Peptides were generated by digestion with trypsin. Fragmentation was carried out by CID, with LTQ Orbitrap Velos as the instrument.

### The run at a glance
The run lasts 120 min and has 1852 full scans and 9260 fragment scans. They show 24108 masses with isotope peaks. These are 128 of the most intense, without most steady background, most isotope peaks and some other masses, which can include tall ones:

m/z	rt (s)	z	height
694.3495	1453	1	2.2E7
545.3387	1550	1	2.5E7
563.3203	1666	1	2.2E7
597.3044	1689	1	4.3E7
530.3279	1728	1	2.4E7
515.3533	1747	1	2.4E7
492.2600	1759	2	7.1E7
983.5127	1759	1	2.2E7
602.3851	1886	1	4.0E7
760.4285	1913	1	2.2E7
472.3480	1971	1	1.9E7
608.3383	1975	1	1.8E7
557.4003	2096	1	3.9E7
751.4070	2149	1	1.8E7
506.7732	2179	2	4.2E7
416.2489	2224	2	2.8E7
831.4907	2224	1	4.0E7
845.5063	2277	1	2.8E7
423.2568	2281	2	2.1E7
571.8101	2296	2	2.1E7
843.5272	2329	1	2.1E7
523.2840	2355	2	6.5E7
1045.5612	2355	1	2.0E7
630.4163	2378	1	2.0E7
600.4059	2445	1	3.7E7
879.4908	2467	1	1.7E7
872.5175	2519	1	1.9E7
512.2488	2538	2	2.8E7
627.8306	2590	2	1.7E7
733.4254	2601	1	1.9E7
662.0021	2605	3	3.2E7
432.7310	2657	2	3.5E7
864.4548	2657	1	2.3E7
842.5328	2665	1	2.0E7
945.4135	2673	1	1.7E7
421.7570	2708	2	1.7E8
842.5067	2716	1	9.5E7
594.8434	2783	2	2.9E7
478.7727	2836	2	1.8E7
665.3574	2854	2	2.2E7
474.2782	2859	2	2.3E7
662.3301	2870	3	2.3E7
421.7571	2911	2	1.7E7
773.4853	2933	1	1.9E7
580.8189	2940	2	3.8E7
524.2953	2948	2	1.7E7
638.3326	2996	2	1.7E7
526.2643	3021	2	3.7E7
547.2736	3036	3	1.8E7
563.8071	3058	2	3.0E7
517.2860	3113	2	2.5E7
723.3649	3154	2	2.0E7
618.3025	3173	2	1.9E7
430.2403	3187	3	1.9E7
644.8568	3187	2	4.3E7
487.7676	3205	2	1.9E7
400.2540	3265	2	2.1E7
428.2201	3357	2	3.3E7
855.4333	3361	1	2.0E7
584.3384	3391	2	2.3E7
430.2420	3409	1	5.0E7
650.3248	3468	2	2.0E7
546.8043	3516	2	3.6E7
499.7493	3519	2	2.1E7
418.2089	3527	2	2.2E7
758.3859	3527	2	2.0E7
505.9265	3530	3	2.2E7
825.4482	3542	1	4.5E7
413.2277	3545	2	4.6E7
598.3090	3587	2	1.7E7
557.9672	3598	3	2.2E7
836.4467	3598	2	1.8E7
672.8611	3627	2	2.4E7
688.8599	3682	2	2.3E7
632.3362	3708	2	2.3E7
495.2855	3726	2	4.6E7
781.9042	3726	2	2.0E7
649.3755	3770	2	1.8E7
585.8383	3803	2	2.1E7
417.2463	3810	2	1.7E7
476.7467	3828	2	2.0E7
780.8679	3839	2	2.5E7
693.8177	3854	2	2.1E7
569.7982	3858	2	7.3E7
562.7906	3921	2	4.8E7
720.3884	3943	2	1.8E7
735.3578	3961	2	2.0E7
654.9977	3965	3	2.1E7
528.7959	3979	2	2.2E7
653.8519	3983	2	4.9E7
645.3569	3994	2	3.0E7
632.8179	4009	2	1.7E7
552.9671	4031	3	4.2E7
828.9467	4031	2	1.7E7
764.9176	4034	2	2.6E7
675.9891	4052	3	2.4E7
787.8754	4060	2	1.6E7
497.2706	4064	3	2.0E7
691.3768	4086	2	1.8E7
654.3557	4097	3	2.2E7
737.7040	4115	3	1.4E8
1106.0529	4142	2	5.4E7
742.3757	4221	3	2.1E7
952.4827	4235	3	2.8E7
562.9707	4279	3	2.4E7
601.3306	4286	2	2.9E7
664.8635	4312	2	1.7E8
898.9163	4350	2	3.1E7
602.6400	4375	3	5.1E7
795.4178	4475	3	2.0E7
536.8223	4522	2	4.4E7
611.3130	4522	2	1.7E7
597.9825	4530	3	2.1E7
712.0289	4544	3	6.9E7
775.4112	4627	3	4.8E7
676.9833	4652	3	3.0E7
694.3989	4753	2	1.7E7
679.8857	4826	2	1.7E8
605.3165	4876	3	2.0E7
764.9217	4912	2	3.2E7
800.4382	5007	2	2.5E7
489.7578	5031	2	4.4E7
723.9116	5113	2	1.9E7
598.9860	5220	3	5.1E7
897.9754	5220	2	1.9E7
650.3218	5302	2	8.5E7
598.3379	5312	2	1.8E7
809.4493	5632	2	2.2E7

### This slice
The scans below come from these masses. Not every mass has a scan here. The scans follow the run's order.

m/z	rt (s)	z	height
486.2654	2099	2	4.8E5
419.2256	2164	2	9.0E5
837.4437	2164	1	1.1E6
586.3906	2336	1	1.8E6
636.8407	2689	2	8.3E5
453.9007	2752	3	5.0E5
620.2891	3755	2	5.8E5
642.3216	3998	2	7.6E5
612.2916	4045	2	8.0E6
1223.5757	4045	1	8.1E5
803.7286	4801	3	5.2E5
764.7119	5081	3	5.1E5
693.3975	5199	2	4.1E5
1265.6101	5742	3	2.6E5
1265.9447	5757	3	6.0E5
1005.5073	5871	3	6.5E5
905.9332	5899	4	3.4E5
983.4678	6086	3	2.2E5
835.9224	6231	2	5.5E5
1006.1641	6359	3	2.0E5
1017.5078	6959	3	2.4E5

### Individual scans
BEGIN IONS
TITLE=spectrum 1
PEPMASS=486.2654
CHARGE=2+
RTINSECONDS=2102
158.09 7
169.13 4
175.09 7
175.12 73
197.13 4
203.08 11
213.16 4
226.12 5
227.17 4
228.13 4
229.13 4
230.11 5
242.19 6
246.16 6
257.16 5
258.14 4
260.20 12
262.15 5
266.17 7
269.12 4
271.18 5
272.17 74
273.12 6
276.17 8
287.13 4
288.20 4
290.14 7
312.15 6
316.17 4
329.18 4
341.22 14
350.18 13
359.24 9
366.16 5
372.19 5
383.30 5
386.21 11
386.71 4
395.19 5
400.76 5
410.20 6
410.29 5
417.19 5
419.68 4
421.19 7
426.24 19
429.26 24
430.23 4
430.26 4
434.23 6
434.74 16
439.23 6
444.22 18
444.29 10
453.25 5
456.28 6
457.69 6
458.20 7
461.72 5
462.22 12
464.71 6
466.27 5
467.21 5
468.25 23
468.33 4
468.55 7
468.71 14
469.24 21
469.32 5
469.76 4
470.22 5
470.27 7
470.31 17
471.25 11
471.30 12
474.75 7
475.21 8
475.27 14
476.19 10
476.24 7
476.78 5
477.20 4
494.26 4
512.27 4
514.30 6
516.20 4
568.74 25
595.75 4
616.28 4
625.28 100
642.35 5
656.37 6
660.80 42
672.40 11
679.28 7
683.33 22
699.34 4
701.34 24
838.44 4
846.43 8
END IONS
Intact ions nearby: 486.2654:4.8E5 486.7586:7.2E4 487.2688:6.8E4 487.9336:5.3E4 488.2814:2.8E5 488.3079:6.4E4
Assignment: no confident match

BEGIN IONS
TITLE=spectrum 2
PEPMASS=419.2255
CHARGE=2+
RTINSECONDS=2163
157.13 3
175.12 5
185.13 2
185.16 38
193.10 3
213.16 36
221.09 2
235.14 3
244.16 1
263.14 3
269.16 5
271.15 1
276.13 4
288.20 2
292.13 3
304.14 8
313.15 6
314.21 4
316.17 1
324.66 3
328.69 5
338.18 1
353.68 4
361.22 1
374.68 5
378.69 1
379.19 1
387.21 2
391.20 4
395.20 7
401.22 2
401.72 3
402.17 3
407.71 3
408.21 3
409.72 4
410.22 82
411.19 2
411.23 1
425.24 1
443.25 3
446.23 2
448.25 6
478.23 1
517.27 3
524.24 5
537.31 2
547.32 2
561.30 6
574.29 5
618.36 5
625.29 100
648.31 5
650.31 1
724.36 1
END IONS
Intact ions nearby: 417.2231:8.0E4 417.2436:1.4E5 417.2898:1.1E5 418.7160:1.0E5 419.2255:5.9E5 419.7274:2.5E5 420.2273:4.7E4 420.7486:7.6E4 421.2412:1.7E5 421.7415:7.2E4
Assignment: LVTEGYR
Estimated confidence: high
Matched peaks: 625.29 (y5); 410.22 (parent-H2O 2+); 185.16 (a2); 213.16 (b2); 304.14 (y5-H2O 2+); 395.20 (y3); 313.15 (y5 2+); 175.12 (y1); 524.24 (y4); 314.21 (b3); 353.68 (y6-H2O 2+); 193.10 (int. GY-CO); 443.25 (b4); 221.09 (int. GY); 425.24 (b4-H2O); 338.18 (y2); 724.36 (y6)

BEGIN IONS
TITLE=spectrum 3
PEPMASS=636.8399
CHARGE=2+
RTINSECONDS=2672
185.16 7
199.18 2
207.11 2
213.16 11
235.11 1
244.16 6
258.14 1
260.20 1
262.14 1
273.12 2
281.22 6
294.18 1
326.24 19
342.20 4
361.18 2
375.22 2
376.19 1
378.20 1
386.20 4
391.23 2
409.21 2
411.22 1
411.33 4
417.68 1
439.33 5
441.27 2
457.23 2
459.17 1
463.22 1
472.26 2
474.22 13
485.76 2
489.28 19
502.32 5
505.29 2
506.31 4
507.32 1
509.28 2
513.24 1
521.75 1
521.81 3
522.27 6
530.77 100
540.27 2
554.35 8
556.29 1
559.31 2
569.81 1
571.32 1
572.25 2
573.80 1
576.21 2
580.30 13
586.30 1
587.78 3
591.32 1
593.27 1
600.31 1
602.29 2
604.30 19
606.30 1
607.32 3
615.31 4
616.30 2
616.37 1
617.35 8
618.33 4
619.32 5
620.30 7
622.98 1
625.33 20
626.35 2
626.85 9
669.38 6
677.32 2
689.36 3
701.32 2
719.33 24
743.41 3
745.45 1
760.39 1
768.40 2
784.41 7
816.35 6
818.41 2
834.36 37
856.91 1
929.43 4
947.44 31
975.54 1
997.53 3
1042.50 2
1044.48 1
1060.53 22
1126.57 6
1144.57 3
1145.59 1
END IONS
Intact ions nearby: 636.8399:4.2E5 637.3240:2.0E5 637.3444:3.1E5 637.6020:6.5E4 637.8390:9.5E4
Assignment: IVIIDDDGREK
Estimated confidence: high
Matched peaks: 530.77 (y9 2+); 834.36 (y7); 947.44 (y8); 719.33 (y6); 1060.53 (y9); 489.28 (y4); 604.30 (y5); 326.24 (b3); 580.30 (y10 2+); 474.22 (y8 2+); 213.16 (b2); 554.35 (b5); 185.16 (a2); 784.41 (b7); 1126.57 (b10); 669.38 (b6); 816.35 (y7-H2O); 439.33 (b4); 342.20 (int. IID); 411.33 (a4); 929.43 (y8-H2O); 997.53 (b9); 457.23 (int. IIDD); 441.27 (int. VIID); 701.32 (y6-H2O); 258.14 (y2-H2O); 459.17 (int. IDDD); 417.68 (y7 2+)

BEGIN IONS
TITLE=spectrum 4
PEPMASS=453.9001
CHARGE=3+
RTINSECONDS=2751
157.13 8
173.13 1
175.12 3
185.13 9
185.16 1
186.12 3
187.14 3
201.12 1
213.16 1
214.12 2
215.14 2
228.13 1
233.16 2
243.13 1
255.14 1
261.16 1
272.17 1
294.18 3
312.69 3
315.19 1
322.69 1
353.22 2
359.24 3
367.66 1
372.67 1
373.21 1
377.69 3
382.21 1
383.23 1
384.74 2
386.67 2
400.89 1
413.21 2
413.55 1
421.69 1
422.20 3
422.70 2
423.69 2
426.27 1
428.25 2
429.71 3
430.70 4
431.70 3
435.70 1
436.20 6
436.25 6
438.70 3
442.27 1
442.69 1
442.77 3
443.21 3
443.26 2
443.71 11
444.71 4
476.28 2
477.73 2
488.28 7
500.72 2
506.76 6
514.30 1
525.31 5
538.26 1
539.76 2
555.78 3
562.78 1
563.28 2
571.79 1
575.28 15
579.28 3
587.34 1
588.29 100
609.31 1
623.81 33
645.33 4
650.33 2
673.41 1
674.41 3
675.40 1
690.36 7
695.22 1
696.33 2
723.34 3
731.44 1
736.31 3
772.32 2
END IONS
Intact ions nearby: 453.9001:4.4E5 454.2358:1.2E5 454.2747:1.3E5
Assignment: IAYDSGQ(+0.98)VGLHAK
Estimated confidence: low
Matched peaks: 588.29 (y11 2+); 623.81 (y12 2+); 185.13 (b2); 157.13 (a2); 506.76 (y10 2+); 525.31 (y5); 312.69 (y6 2+); 736.31 (b7); 579.28 (y11-H2O 2+); 201.12 (y2-NH3)

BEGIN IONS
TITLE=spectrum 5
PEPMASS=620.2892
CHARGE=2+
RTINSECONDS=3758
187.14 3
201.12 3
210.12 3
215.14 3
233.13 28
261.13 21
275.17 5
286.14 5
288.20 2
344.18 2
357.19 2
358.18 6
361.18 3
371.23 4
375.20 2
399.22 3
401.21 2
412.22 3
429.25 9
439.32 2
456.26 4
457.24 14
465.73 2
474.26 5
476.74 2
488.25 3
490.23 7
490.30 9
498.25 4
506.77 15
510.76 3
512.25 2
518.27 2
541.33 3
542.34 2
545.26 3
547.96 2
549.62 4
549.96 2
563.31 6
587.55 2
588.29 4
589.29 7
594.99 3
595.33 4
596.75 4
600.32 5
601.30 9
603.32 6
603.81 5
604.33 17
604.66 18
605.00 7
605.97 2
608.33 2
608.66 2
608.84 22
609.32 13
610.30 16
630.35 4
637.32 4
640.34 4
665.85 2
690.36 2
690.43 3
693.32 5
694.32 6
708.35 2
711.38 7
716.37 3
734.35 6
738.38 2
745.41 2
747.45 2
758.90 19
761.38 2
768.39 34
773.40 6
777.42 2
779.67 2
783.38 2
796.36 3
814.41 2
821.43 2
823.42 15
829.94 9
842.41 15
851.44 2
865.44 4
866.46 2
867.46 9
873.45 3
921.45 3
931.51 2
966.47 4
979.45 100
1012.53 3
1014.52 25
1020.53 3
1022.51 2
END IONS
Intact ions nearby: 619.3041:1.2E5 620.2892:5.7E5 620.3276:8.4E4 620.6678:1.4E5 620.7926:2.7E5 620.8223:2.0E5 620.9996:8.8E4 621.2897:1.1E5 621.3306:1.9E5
Assignment: M(+15.99)IPCAAFVDEK
Estimated confidence: fairly high
Matched peaks: 979.45 (y9); 233.13 (a2); 261.13 (b2); 490.23 (y9 2+); 358.18 (b3); 637.32 (y5); 708.35 (y6); 761.38 (y7-H2O)

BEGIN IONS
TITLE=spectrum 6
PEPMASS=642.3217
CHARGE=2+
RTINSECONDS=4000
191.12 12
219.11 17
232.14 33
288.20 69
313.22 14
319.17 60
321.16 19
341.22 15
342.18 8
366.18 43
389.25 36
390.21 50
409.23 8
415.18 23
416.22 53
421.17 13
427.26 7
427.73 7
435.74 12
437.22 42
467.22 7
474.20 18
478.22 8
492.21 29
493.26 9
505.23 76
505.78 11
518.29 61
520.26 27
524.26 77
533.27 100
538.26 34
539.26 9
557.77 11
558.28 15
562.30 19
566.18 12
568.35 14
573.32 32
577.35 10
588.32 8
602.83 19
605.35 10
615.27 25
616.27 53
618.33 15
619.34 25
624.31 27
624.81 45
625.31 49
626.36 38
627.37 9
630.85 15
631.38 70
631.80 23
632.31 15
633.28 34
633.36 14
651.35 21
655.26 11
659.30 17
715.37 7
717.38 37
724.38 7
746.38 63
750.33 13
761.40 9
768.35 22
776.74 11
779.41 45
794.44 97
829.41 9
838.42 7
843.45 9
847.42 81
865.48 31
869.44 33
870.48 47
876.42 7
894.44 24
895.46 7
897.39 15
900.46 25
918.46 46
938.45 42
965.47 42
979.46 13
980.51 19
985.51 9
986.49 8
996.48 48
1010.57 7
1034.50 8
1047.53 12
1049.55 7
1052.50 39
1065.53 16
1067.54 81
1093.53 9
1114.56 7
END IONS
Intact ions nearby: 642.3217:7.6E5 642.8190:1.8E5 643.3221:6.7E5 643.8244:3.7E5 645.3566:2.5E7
Assignment: AFFATLQDASGR
Estimated confidence: high
Matched peaks: 533.27 (y10 2+); 847.42 (y8); 524.26 (y10-H2O 2+); 505.23 (y5); 746.38 (y7); 319.17 (y3); 616.27 (y6-NH3); 390.21 (y4); 918.46 (y9); 779.41 (b7); 366.18 (b3); 437.22 (b4); 965.47 (b9); 1052.50 (b10); 538.26 (b5); 232.14 (y2); 520.26 (b5-H2O); 894.44 (b8); 651.35 (b6); 219.11 (b2); 1065.53 (y10); 1047.53 (y10-H2O); 191.12 (a2); 761.40 (b7-H2O); 409.23 (a4); 876.42 (b8-H2O)

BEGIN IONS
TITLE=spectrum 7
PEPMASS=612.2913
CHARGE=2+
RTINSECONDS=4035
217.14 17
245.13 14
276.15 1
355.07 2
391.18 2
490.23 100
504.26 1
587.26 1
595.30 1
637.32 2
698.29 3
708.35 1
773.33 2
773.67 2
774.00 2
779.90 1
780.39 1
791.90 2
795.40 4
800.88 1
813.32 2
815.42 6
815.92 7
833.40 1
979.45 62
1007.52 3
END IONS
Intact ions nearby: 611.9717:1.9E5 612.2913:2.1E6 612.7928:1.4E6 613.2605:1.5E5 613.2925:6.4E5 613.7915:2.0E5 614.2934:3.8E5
Relative to scan 5, the neutral mass is about 16.00 Da lighter. Recurring here: scan 5's y5, y6, y9 and y9 2+. Shifted by that mass: that scan's b2 to 245.13.
Assignment: MIPCAAFVDEK
Estimated confidence: high
Matched peaks: 490.23 (y9 2+); 979.45 (y9); 217.14 (a2); 245.13 (b2); 637.32 (y5); 391.18 (y3); 587.26 (b6); 833.40 (b8); 276.15 (y2); 708.35 (y6)

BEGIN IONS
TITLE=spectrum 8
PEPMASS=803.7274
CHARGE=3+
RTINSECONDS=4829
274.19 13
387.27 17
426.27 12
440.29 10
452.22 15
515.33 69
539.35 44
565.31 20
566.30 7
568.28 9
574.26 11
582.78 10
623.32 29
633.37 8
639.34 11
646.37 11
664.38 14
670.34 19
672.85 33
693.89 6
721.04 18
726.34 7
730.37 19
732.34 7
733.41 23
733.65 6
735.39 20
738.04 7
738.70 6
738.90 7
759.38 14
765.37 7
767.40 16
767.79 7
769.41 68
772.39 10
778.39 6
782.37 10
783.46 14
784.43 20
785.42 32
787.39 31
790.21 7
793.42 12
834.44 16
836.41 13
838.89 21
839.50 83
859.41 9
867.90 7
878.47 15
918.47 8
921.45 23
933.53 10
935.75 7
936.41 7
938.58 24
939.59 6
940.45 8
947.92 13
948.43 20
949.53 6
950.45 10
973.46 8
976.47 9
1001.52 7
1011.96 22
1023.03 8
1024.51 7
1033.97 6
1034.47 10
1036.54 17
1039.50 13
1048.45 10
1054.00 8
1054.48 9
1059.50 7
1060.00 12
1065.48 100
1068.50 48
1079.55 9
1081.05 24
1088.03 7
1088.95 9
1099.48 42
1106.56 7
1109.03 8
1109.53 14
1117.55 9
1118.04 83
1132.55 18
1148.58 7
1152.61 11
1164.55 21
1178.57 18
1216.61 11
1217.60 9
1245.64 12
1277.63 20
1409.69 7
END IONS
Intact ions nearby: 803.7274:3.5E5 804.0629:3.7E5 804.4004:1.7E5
Assignment: KYPEIESGDIIVDNCSMQLVR
Estimated confidence: high
Matched peaks: 1065.48 (y9); 1118.04 (b20 2+); 515.33 (y4); 1068.50 (b19 2+); 672.85 (b12 2+); 787.39 (b14 2+); 623.32 (b11 2+); 733.41 (y6); 1011.96 (b18 2+); 1164.55 (y10); 838.89 (b15 2+); 1277.63 (y11); 948.43 (b17 2+ isotope); 730.37 (b13 2+); 1132.55 (b10); 387.27 (y3); 1109.53 (b20-NH3 2+); 274.19 (y2); 947.92 (b17 2+); 836.41 (y7); 1060.00 (b19-NH3 2+); 1245.64 (b11); 646.37 (y5); 950.45 (y8); 582.78 (y10 2+); 1048.45 (y9-NH3); 1109.03 (b20-H2O 2+); 1059.50 (y19 2+); 778.39 (b14-H2O 2+)

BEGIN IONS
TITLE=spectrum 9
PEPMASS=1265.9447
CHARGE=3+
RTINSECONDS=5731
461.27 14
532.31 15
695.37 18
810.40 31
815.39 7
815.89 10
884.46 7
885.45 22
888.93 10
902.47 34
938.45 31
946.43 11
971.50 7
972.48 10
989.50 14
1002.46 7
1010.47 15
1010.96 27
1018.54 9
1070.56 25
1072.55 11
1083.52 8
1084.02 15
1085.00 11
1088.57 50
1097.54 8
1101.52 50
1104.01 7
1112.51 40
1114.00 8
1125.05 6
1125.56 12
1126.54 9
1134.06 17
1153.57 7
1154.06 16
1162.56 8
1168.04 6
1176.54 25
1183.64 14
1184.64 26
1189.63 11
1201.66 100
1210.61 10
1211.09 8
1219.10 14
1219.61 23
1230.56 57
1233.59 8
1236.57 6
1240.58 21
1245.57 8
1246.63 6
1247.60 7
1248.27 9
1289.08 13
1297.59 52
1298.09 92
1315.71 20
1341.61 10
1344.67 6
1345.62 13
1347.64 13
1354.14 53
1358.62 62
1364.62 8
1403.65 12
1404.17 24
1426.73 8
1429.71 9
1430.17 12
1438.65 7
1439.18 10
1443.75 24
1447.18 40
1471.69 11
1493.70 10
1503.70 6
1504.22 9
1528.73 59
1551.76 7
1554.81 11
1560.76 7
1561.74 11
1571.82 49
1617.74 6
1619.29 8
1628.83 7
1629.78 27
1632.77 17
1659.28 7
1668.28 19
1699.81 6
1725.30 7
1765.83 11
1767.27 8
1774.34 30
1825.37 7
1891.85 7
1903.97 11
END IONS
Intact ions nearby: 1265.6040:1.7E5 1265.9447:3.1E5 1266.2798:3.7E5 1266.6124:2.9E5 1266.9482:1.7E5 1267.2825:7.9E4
Assignment: LGVGAYNNLSVINQQGFQDFTGLQEYQDYANVTK isolated at M+1
Estimated confidence: high
Matched peaks: 1201.66 (b12); 1298.09 (y22 2+ isotope); 1358.62 (y11); 1528.73 (y13); 1230.56 (y10); 1354.14 (y23 2+); 1297.59 (y22 2+); 1088.57 (b11); 1101.52 (y9); 1571.82 (b15); 1112.51 (y19 2+); 1447.18 (y25 2+); 902.47 (b9); 938.45 (y8); 810.40 (y7); 1629.78 (y14); 1184.64 (b12-NH3); 1070.56 (b11-H2O); 1176.54 (y20 2+); 1443.75 (b14); 885.45 (b9-NH3); 1240.58 (y21 2+); 1315.71 (b13); 695.37 (y6); 1084.02 (y18 2+); 1010.47 (y17 2+); 532.31 (y5); 989.50 (b10); 461.27 (y4); 1183.64 (b12-H2O); 1289.08 (y22-NH3 2+); 1345.62 (y23-NH3 2+); 1403.65 (y24 2+); 1903.97 (b18); 1554.81 (b15-NH3); 1471.69 (y12); 946.43 (y16 2+); 972.48 (b10-NH3); 1341.61 (y11-NH3); 888.93 (y15 2+); 815.89 (y14 2+ isotope); 1426.73 (b14-NH3); 1083.52 (y9-H2O); 815.39 (y14 2+); 1551.76 (y27-H2O 2+); 1438.65 (y25-NH3 2+); 1891.85 (y16); 1628.83 (b16); 1104.01 (y19-NH3 2+); 971.50 (b10-H2O); 1560.76 (y27 2+); 884.46 (b9-H2O); 1168.04 (y20-NH3 2+); 1617.74 (y28 2+); 1503.70 (y26 2+)

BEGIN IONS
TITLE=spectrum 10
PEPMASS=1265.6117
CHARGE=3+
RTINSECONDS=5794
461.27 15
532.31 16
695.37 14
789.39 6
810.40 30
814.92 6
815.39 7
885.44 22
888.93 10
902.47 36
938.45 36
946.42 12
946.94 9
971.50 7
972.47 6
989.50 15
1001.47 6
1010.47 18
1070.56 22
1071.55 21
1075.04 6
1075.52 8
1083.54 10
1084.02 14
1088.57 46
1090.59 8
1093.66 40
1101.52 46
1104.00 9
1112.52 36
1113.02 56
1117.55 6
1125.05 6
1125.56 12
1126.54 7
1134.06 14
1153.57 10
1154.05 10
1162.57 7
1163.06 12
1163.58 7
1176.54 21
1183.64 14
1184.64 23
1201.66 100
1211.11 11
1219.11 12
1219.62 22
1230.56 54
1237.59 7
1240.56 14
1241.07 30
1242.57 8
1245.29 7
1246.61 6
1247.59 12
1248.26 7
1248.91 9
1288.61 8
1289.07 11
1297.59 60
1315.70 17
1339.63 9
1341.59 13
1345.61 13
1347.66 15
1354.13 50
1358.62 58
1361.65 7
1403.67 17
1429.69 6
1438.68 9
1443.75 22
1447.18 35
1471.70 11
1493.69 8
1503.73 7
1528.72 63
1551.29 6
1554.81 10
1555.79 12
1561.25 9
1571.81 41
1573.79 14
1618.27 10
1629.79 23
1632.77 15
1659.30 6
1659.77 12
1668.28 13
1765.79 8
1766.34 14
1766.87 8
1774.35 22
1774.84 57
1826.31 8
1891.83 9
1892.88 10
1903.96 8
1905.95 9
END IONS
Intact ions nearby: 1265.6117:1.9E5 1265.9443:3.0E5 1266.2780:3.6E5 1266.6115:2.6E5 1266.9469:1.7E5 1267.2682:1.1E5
Assignment: LGVGAYNNLSVINQQGFQDFTGLQEYQDYANVTK
Estimated confidence: high
Matched peaks: 1201.66 (b12); 1528.72 (y13); 1297.59 (y22 2+); 1358.62 (y11); 1113.02 (y19 2+ isotope); 1230.56 (y10); 1354.13 (y23 2+); 1101.52 (y9); 1088.57 (b11); 1571.81 (b15); 1112.52 (y19 2+); 902.47 (b9); 938.45 (y8); 1447.18 (y25 2+); 1241.07 (y21 2+ isotope); 810.40 (y7); 1629.79 (y14); 1184.64 (b12-NH3); 1443.75 (b14); 1070.56 (b11-H2O); 885.44 (b9-NH3); 1176.54 (y20 2+); 1071.55 (b11-NH3); 1010.47 (y17 2+); 1315.70 (b13); 1403.67 (y24 2+); 532.31 (y5); 989.50 (b10); 461.27 (y4); 1240.56 (y21 2+); 695.37 (y6); 1183.64 (b12-H2O); 1341.59 (y11-NH3); 1345.61 (y23-NH3 2+); 946.42 (y16 2+); 1289.07 (y22-NH3 2+); 1471.70 (y12); 888.93 (y15 2+); 1438.68 (y25-NH3 2+); 1104.00 (y19-NH3 2+); 1903.96 (b18); 1503.73 (y26 2+); 815.39 (y14 2+); 971.50 (b10-H2O); 972.47 (b10-NH3); 1001.47 (y17-H2O 2+); 789.39 (b8)

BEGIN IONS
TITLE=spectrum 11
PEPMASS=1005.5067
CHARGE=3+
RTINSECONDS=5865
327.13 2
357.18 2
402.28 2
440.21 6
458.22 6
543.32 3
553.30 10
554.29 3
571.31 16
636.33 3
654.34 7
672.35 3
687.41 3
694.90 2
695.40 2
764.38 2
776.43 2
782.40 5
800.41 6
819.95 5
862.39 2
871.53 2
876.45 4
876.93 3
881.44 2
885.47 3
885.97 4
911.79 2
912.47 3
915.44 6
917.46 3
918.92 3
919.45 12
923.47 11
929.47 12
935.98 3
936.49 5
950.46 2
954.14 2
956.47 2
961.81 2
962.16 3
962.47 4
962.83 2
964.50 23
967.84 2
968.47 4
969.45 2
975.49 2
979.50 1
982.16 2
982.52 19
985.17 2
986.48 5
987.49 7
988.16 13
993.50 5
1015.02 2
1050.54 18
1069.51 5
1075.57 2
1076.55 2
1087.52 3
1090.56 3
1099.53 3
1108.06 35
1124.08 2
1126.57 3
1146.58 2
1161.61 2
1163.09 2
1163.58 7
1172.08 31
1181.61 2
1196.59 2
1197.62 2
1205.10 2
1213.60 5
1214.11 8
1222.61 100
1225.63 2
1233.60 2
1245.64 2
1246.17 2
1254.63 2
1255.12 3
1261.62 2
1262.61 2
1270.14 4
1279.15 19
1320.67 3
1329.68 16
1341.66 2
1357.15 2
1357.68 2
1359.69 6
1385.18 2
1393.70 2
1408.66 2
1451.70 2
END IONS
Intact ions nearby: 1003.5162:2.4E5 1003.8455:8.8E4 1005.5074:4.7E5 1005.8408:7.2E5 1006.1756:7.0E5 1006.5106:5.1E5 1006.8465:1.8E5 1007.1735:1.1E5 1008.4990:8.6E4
Assignment: IDQTLTQDATGTMSYLQFEALGLDRVK
Estimated confidence: high
Matched peaks: 1222.61 (y22 2+); 1108.06 (y20 2+); 1172.08 (y21 2+); 964.50 (y17 2+); 1279.15 (y23 2+); 1050.54 (y19 2+); 1329.68 (y24 2+); 571.31 (b5); 929.47 (y25 3+); 553.30 (b5-H2O); 1214.11 (y22-H2O 2+ isotope); 1163.58 (y21-NH3 2+); 654.34 (b6-H2O); 800.41 (b7); 458.22 (b4); 915.44 (b8); 440.21 (b4-H2O); 819.95 (y14 2+); 782.40 (b7-H2O); 986.48 (b9); 1069.51 (b10-H2O); 1213.60 (y22-H2O 2+); 1270.14 (y23-H2O 2+); 968.47 (b9-H2O); 885.97 (y15 2+ isotope); 672.35 (b6); 935.98 (y16 2+); 1087.52 (b10); 885.47 (y15 2+); 687.41 (y6); 1320.67 (y24-H2O 2+); 1099.53 (y20-NH3 2+); 1015.02 (y18 2+); 357.18 (b3); 969.45 (b9-NH3); 1385.18 (b25 2+); 776.43 (y13 2+); 871.53 (y8); 1393.70 (y25 2+); 402.28 (y3)

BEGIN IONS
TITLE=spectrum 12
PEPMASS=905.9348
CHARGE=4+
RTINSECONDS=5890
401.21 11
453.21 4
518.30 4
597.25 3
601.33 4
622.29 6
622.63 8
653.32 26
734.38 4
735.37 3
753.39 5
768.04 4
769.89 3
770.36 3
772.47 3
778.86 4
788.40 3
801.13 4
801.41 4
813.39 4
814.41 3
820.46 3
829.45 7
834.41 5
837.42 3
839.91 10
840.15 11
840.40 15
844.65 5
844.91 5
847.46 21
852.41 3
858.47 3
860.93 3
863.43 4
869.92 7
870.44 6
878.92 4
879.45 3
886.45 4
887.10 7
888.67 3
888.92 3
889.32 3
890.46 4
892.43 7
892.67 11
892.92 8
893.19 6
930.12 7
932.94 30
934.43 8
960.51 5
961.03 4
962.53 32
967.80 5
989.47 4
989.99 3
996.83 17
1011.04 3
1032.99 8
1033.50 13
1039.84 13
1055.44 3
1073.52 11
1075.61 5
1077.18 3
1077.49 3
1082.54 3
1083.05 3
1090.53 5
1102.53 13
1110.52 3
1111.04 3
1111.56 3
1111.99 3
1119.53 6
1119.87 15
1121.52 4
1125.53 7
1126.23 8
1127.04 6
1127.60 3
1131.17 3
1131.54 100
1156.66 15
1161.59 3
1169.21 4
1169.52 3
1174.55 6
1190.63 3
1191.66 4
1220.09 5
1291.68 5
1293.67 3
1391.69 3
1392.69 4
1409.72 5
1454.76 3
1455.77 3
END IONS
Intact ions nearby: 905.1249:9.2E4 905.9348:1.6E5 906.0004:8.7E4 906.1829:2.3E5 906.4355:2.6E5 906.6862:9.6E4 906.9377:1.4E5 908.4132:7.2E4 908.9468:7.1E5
Assignment: VESSTESLQSALSHVSLPSTVDDADLYFEHTVR isolated at M+1
Estimated confidence: very low
Other possibilities: VESSTESLQ(+0.98)SALSHVSLPSTVDDADLYFEHTVR (very low)
The extra dalton could be deamidation or an isotope peak.
Matched peaks (first sequence): 932.94 (y16 2+); 1073.52 (y19-H2O 2+); 622.63 (y16 3+ isotope); 1032.99 (y18 2+); 934.43 (y7-NH3); 887.10 (y24 3+); 869.92 (b17-NH3 2+); 622.29 (y16 3+); 834.41 (y22 3+); 813.39 (b16-NH3 2+); 989.47 (y17 2+); 1082.54 (y19 2+); 788.40 (y6)

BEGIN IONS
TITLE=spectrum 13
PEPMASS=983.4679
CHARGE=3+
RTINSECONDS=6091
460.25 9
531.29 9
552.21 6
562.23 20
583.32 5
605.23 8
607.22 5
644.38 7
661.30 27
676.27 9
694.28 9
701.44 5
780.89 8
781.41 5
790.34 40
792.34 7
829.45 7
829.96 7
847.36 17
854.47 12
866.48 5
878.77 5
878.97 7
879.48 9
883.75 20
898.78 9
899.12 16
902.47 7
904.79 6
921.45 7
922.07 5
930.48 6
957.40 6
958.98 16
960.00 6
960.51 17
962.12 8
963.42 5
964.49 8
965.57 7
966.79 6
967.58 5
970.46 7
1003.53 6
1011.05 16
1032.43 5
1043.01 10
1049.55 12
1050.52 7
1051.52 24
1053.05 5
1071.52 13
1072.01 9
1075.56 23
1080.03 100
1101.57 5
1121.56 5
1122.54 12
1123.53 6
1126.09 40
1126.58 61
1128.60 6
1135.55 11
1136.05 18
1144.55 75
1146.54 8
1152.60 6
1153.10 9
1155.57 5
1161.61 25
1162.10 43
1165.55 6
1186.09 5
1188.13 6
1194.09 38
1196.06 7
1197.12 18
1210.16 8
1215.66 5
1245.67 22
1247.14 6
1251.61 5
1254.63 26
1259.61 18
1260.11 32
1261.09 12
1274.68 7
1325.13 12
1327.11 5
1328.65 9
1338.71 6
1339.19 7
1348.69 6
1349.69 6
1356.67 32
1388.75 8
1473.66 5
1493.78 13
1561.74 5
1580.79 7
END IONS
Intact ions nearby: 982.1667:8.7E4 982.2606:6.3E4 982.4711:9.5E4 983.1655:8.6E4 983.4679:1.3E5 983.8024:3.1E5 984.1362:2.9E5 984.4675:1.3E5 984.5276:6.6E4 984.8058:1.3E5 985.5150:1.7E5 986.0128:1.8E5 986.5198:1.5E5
Assignment: DAIMMVEGQGNEISEETFLSAIDLAHK
Estimated confidence: fairly high
Matched peaks: 1080.03 (y20 2+); 1144.55 (y21 2+); 790.34 (b7); 1194.09 (y22 2+); 1260.11 (y23 2+ isotope); 661.30 (b6); 1051.52 (y19 2+); 883.75 (y24 3+); 562.23 (b5); 1136.05 (y21-NH3 2+); 1259.61 (y23 2+); 847.36 (b8); 958.98 (y17 2+); 1071.52 (y20-NH3 2+); 1325.13 (y24 2+); 854.47 (y8); 1135.55 (y21-H2O 2+); 1043.01 (y19-NH3 2+); 780.89 (y14 2+); 921.45 (y25 3+); 957.40 (b9-H2O); 1032.43 (b10); 583.32 (y5); 1215.66 (y11)

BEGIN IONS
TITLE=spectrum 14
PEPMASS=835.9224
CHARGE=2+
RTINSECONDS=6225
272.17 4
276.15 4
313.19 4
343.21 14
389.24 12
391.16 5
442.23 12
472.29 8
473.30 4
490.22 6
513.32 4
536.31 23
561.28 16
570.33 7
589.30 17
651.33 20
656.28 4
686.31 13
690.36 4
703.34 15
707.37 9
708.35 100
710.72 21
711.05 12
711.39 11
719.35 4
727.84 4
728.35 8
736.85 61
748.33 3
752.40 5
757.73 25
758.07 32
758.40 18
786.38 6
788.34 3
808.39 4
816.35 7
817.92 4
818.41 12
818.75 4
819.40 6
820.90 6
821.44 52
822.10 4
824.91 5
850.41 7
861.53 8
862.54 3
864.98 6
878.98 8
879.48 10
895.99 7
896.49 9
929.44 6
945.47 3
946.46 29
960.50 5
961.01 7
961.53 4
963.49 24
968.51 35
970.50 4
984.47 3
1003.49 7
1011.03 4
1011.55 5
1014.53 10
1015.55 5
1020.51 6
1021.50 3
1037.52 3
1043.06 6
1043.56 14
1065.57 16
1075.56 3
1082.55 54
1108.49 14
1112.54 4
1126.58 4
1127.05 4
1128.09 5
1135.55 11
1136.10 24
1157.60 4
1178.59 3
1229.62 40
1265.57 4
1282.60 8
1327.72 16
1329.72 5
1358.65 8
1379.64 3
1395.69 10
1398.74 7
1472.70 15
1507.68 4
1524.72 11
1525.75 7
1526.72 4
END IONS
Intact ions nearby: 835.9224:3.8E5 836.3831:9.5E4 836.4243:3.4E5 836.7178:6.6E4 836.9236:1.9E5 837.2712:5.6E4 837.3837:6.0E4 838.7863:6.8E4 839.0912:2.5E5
Assignment: no peptide assigned

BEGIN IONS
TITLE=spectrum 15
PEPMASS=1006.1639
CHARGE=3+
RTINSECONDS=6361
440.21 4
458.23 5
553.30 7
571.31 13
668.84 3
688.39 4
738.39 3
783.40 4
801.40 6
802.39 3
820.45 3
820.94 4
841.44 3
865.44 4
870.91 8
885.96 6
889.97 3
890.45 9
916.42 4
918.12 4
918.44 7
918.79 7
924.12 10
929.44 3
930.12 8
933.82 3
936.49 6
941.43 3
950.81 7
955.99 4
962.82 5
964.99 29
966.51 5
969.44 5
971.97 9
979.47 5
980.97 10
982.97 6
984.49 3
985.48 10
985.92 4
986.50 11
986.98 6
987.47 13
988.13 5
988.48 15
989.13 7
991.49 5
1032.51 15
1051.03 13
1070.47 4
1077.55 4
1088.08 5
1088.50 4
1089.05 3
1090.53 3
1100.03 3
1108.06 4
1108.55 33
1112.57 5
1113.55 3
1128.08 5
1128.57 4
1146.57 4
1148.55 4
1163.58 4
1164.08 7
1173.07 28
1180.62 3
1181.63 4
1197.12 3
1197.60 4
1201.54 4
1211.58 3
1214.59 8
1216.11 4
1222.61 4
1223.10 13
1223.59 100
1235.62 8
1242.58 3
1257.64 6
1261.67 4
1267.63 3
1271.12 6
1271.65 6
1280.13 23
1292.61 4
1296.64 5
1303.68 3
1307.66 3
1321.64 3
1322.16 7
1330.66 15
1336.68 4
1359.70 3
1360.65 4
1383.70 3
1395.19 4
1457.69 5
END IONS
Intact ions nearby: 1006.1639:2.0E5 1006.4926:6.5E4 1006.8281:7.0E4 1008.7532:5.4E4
Against scan 11, this peptide measures about 1.97 Da heavier. Recurring here: scan 11's b4 and b5. Shifted by that mass, divided by the ion's charge: that scan's y21 2+ to 1173.07, y22 2+ to 1223.59, y23 2+ to 1280.13, y24 2+ to 1330.66, y25 3+ to 930.12.
Assignment: IDQTLTQ(+0.98)DATGTMSYLQ(+0.98)FEALGLDRVK
Estimated confidence: fairly high
Matched peaks: 1223.59 (y22 2+); 1108.55 (y20 2+); 964.99 (y17 2+); 1173.07 (y21 2+); 1280.13 (y23 2+); 1330.66 (y24 2+); 1051.03 (y19 2+); 571.31 (b5); 1214.59 (y22-H2O 2+); 930.12 (y25 3+); 553.30 (b5-H2O); 1322.16 (y24-NH3 2+); 936.49 (y16 2+); 1271.12 (y23-H2O 2+); 801.40 (b7); 885.96 (y15 2+); 969.44 (b9-H2O); 458.23 (b4); 440.21 (b4-H2O); 1088.50 (b10); 916.42 (b8); 955.99 (y17-H2O 2+); 783.40 (b7-H2O); 1100.03 (y20-NH3 2+); 1321.64 (y24-H2O 2+)

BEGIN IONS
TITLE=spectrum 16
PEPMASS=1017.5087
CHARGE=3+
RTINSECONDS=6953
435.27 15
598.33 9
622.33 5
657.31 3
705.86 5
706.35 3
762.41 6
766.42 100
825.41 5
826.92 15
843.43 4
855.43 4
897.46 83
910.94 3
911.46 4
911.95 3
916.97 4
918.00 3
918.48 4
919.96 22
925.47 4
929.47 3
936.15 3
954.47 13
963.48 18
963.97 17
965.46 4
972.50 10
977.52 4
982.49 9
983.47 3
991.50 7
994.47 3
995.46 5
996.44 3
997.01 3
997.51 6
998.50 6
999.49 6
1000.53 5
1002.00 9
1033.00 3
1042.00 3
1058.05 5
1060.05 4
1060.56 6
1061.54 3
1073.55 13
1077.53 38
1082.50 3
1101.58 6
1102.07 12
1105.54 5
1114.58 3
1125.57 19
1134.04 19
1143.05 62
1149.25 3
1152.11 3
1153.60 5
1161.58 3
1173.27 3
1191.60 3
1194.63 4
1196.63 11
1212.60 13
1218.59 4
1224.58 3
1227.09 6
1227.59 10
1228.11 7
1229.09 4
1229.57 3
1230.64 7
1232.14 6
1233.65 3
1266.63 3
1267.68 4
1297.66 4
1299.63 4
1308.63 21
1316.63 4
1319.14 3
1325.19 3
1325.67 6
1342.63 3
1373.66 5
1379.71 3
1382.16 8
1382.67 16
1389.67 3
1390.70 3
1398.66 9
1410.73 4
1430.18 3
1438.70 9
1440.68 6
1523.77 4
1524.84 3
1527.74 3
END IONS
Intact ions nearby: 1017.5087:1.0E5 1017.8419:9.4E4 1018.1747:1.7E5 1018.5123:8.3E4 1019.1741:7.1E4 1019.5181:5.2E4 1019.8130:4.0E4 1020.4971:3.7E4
Assignment: DSGISGRPLDLADLLEGESIDMPAYFLR
Estimated confidence: high
Matched peaks: 766.42 (y6); 897.46 (y7); 1143.05 (b22 2+); 1077.53 (b21 2+); 919.96 (b18 2+); 1308.63 (b25 2+); 1134.04 (b22-H2O 2+); 1125.57 (y9); 963.48 (b19 2+); 1382.67 (b26 2+ isotope); 826.92 (b16 2+); 435.27 (y3); 954.47 (b19-H2O 2+); 1212.60 (y10); 1227.59 (b24 2+ isotope); 598.33 (y4); 1438.70 (b27 2+); 1398.66 (y12); 1382.16 (b26 2+); 762.41 (b15 2+); 1227.09 (b24 2+); 995.46 (y8-NH3); 705.86 (b14 2+); 855.43 (b17 2+); 1410.73 (b14); 1218.59 (b24-NH3 2+); 1299.63 (b25-H2O 2+); 994.47 (y8-H2O); 1430.18 (b27-NH3 2+)

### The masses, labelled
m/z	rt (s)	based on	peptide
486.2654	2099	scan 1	not assigned
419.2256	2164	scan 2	LVTEGYR
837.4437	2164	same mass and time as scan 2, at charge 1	LVTEGYR
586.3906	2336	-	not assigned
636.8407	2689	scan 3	IVIIDDDGREK
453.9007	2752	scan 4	IAYDSGQ(+0.98)VGLHAK (uncertain)
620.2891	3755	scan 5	M(+15.99)IPCAAFVDEK
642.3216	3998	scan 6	AFFATLQDASGR
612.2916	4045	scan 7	MIPCAAFVDEK
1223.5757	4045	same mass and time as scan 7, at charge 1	MIPCAAFVDEK
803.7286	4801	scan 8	KYPEIESGDIIVDNCSMQLVR
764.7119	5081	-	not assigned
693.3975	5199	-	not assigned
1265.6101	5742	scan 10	LGVGAYNNLSVINQQGFQDFTGLQEYQDYANVTK
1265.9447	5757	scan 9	LGVGAYNNLSVINQQGFQDFTGLQEYQDYANVTK isolated at M+1
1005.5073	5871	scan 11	IDQTLTQDATGTMSYLQFEALGLDRVK
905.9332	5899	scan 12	VESSTESLQSALSHVSLPSTVDDADLYFEHTVR isolated at M+1 (only a guess)
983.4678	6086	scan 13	DAIMMVEGQGNEISEETFLSAIDLAHK
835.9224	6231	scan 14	not assigned
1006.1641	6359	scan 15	IDQTLTQ(+0.98)DATGTMSYLQ(+0.98)FEALGLDRVK
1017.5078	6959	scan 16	DSGISGRPLDLADLLEGESIDMPAYFLR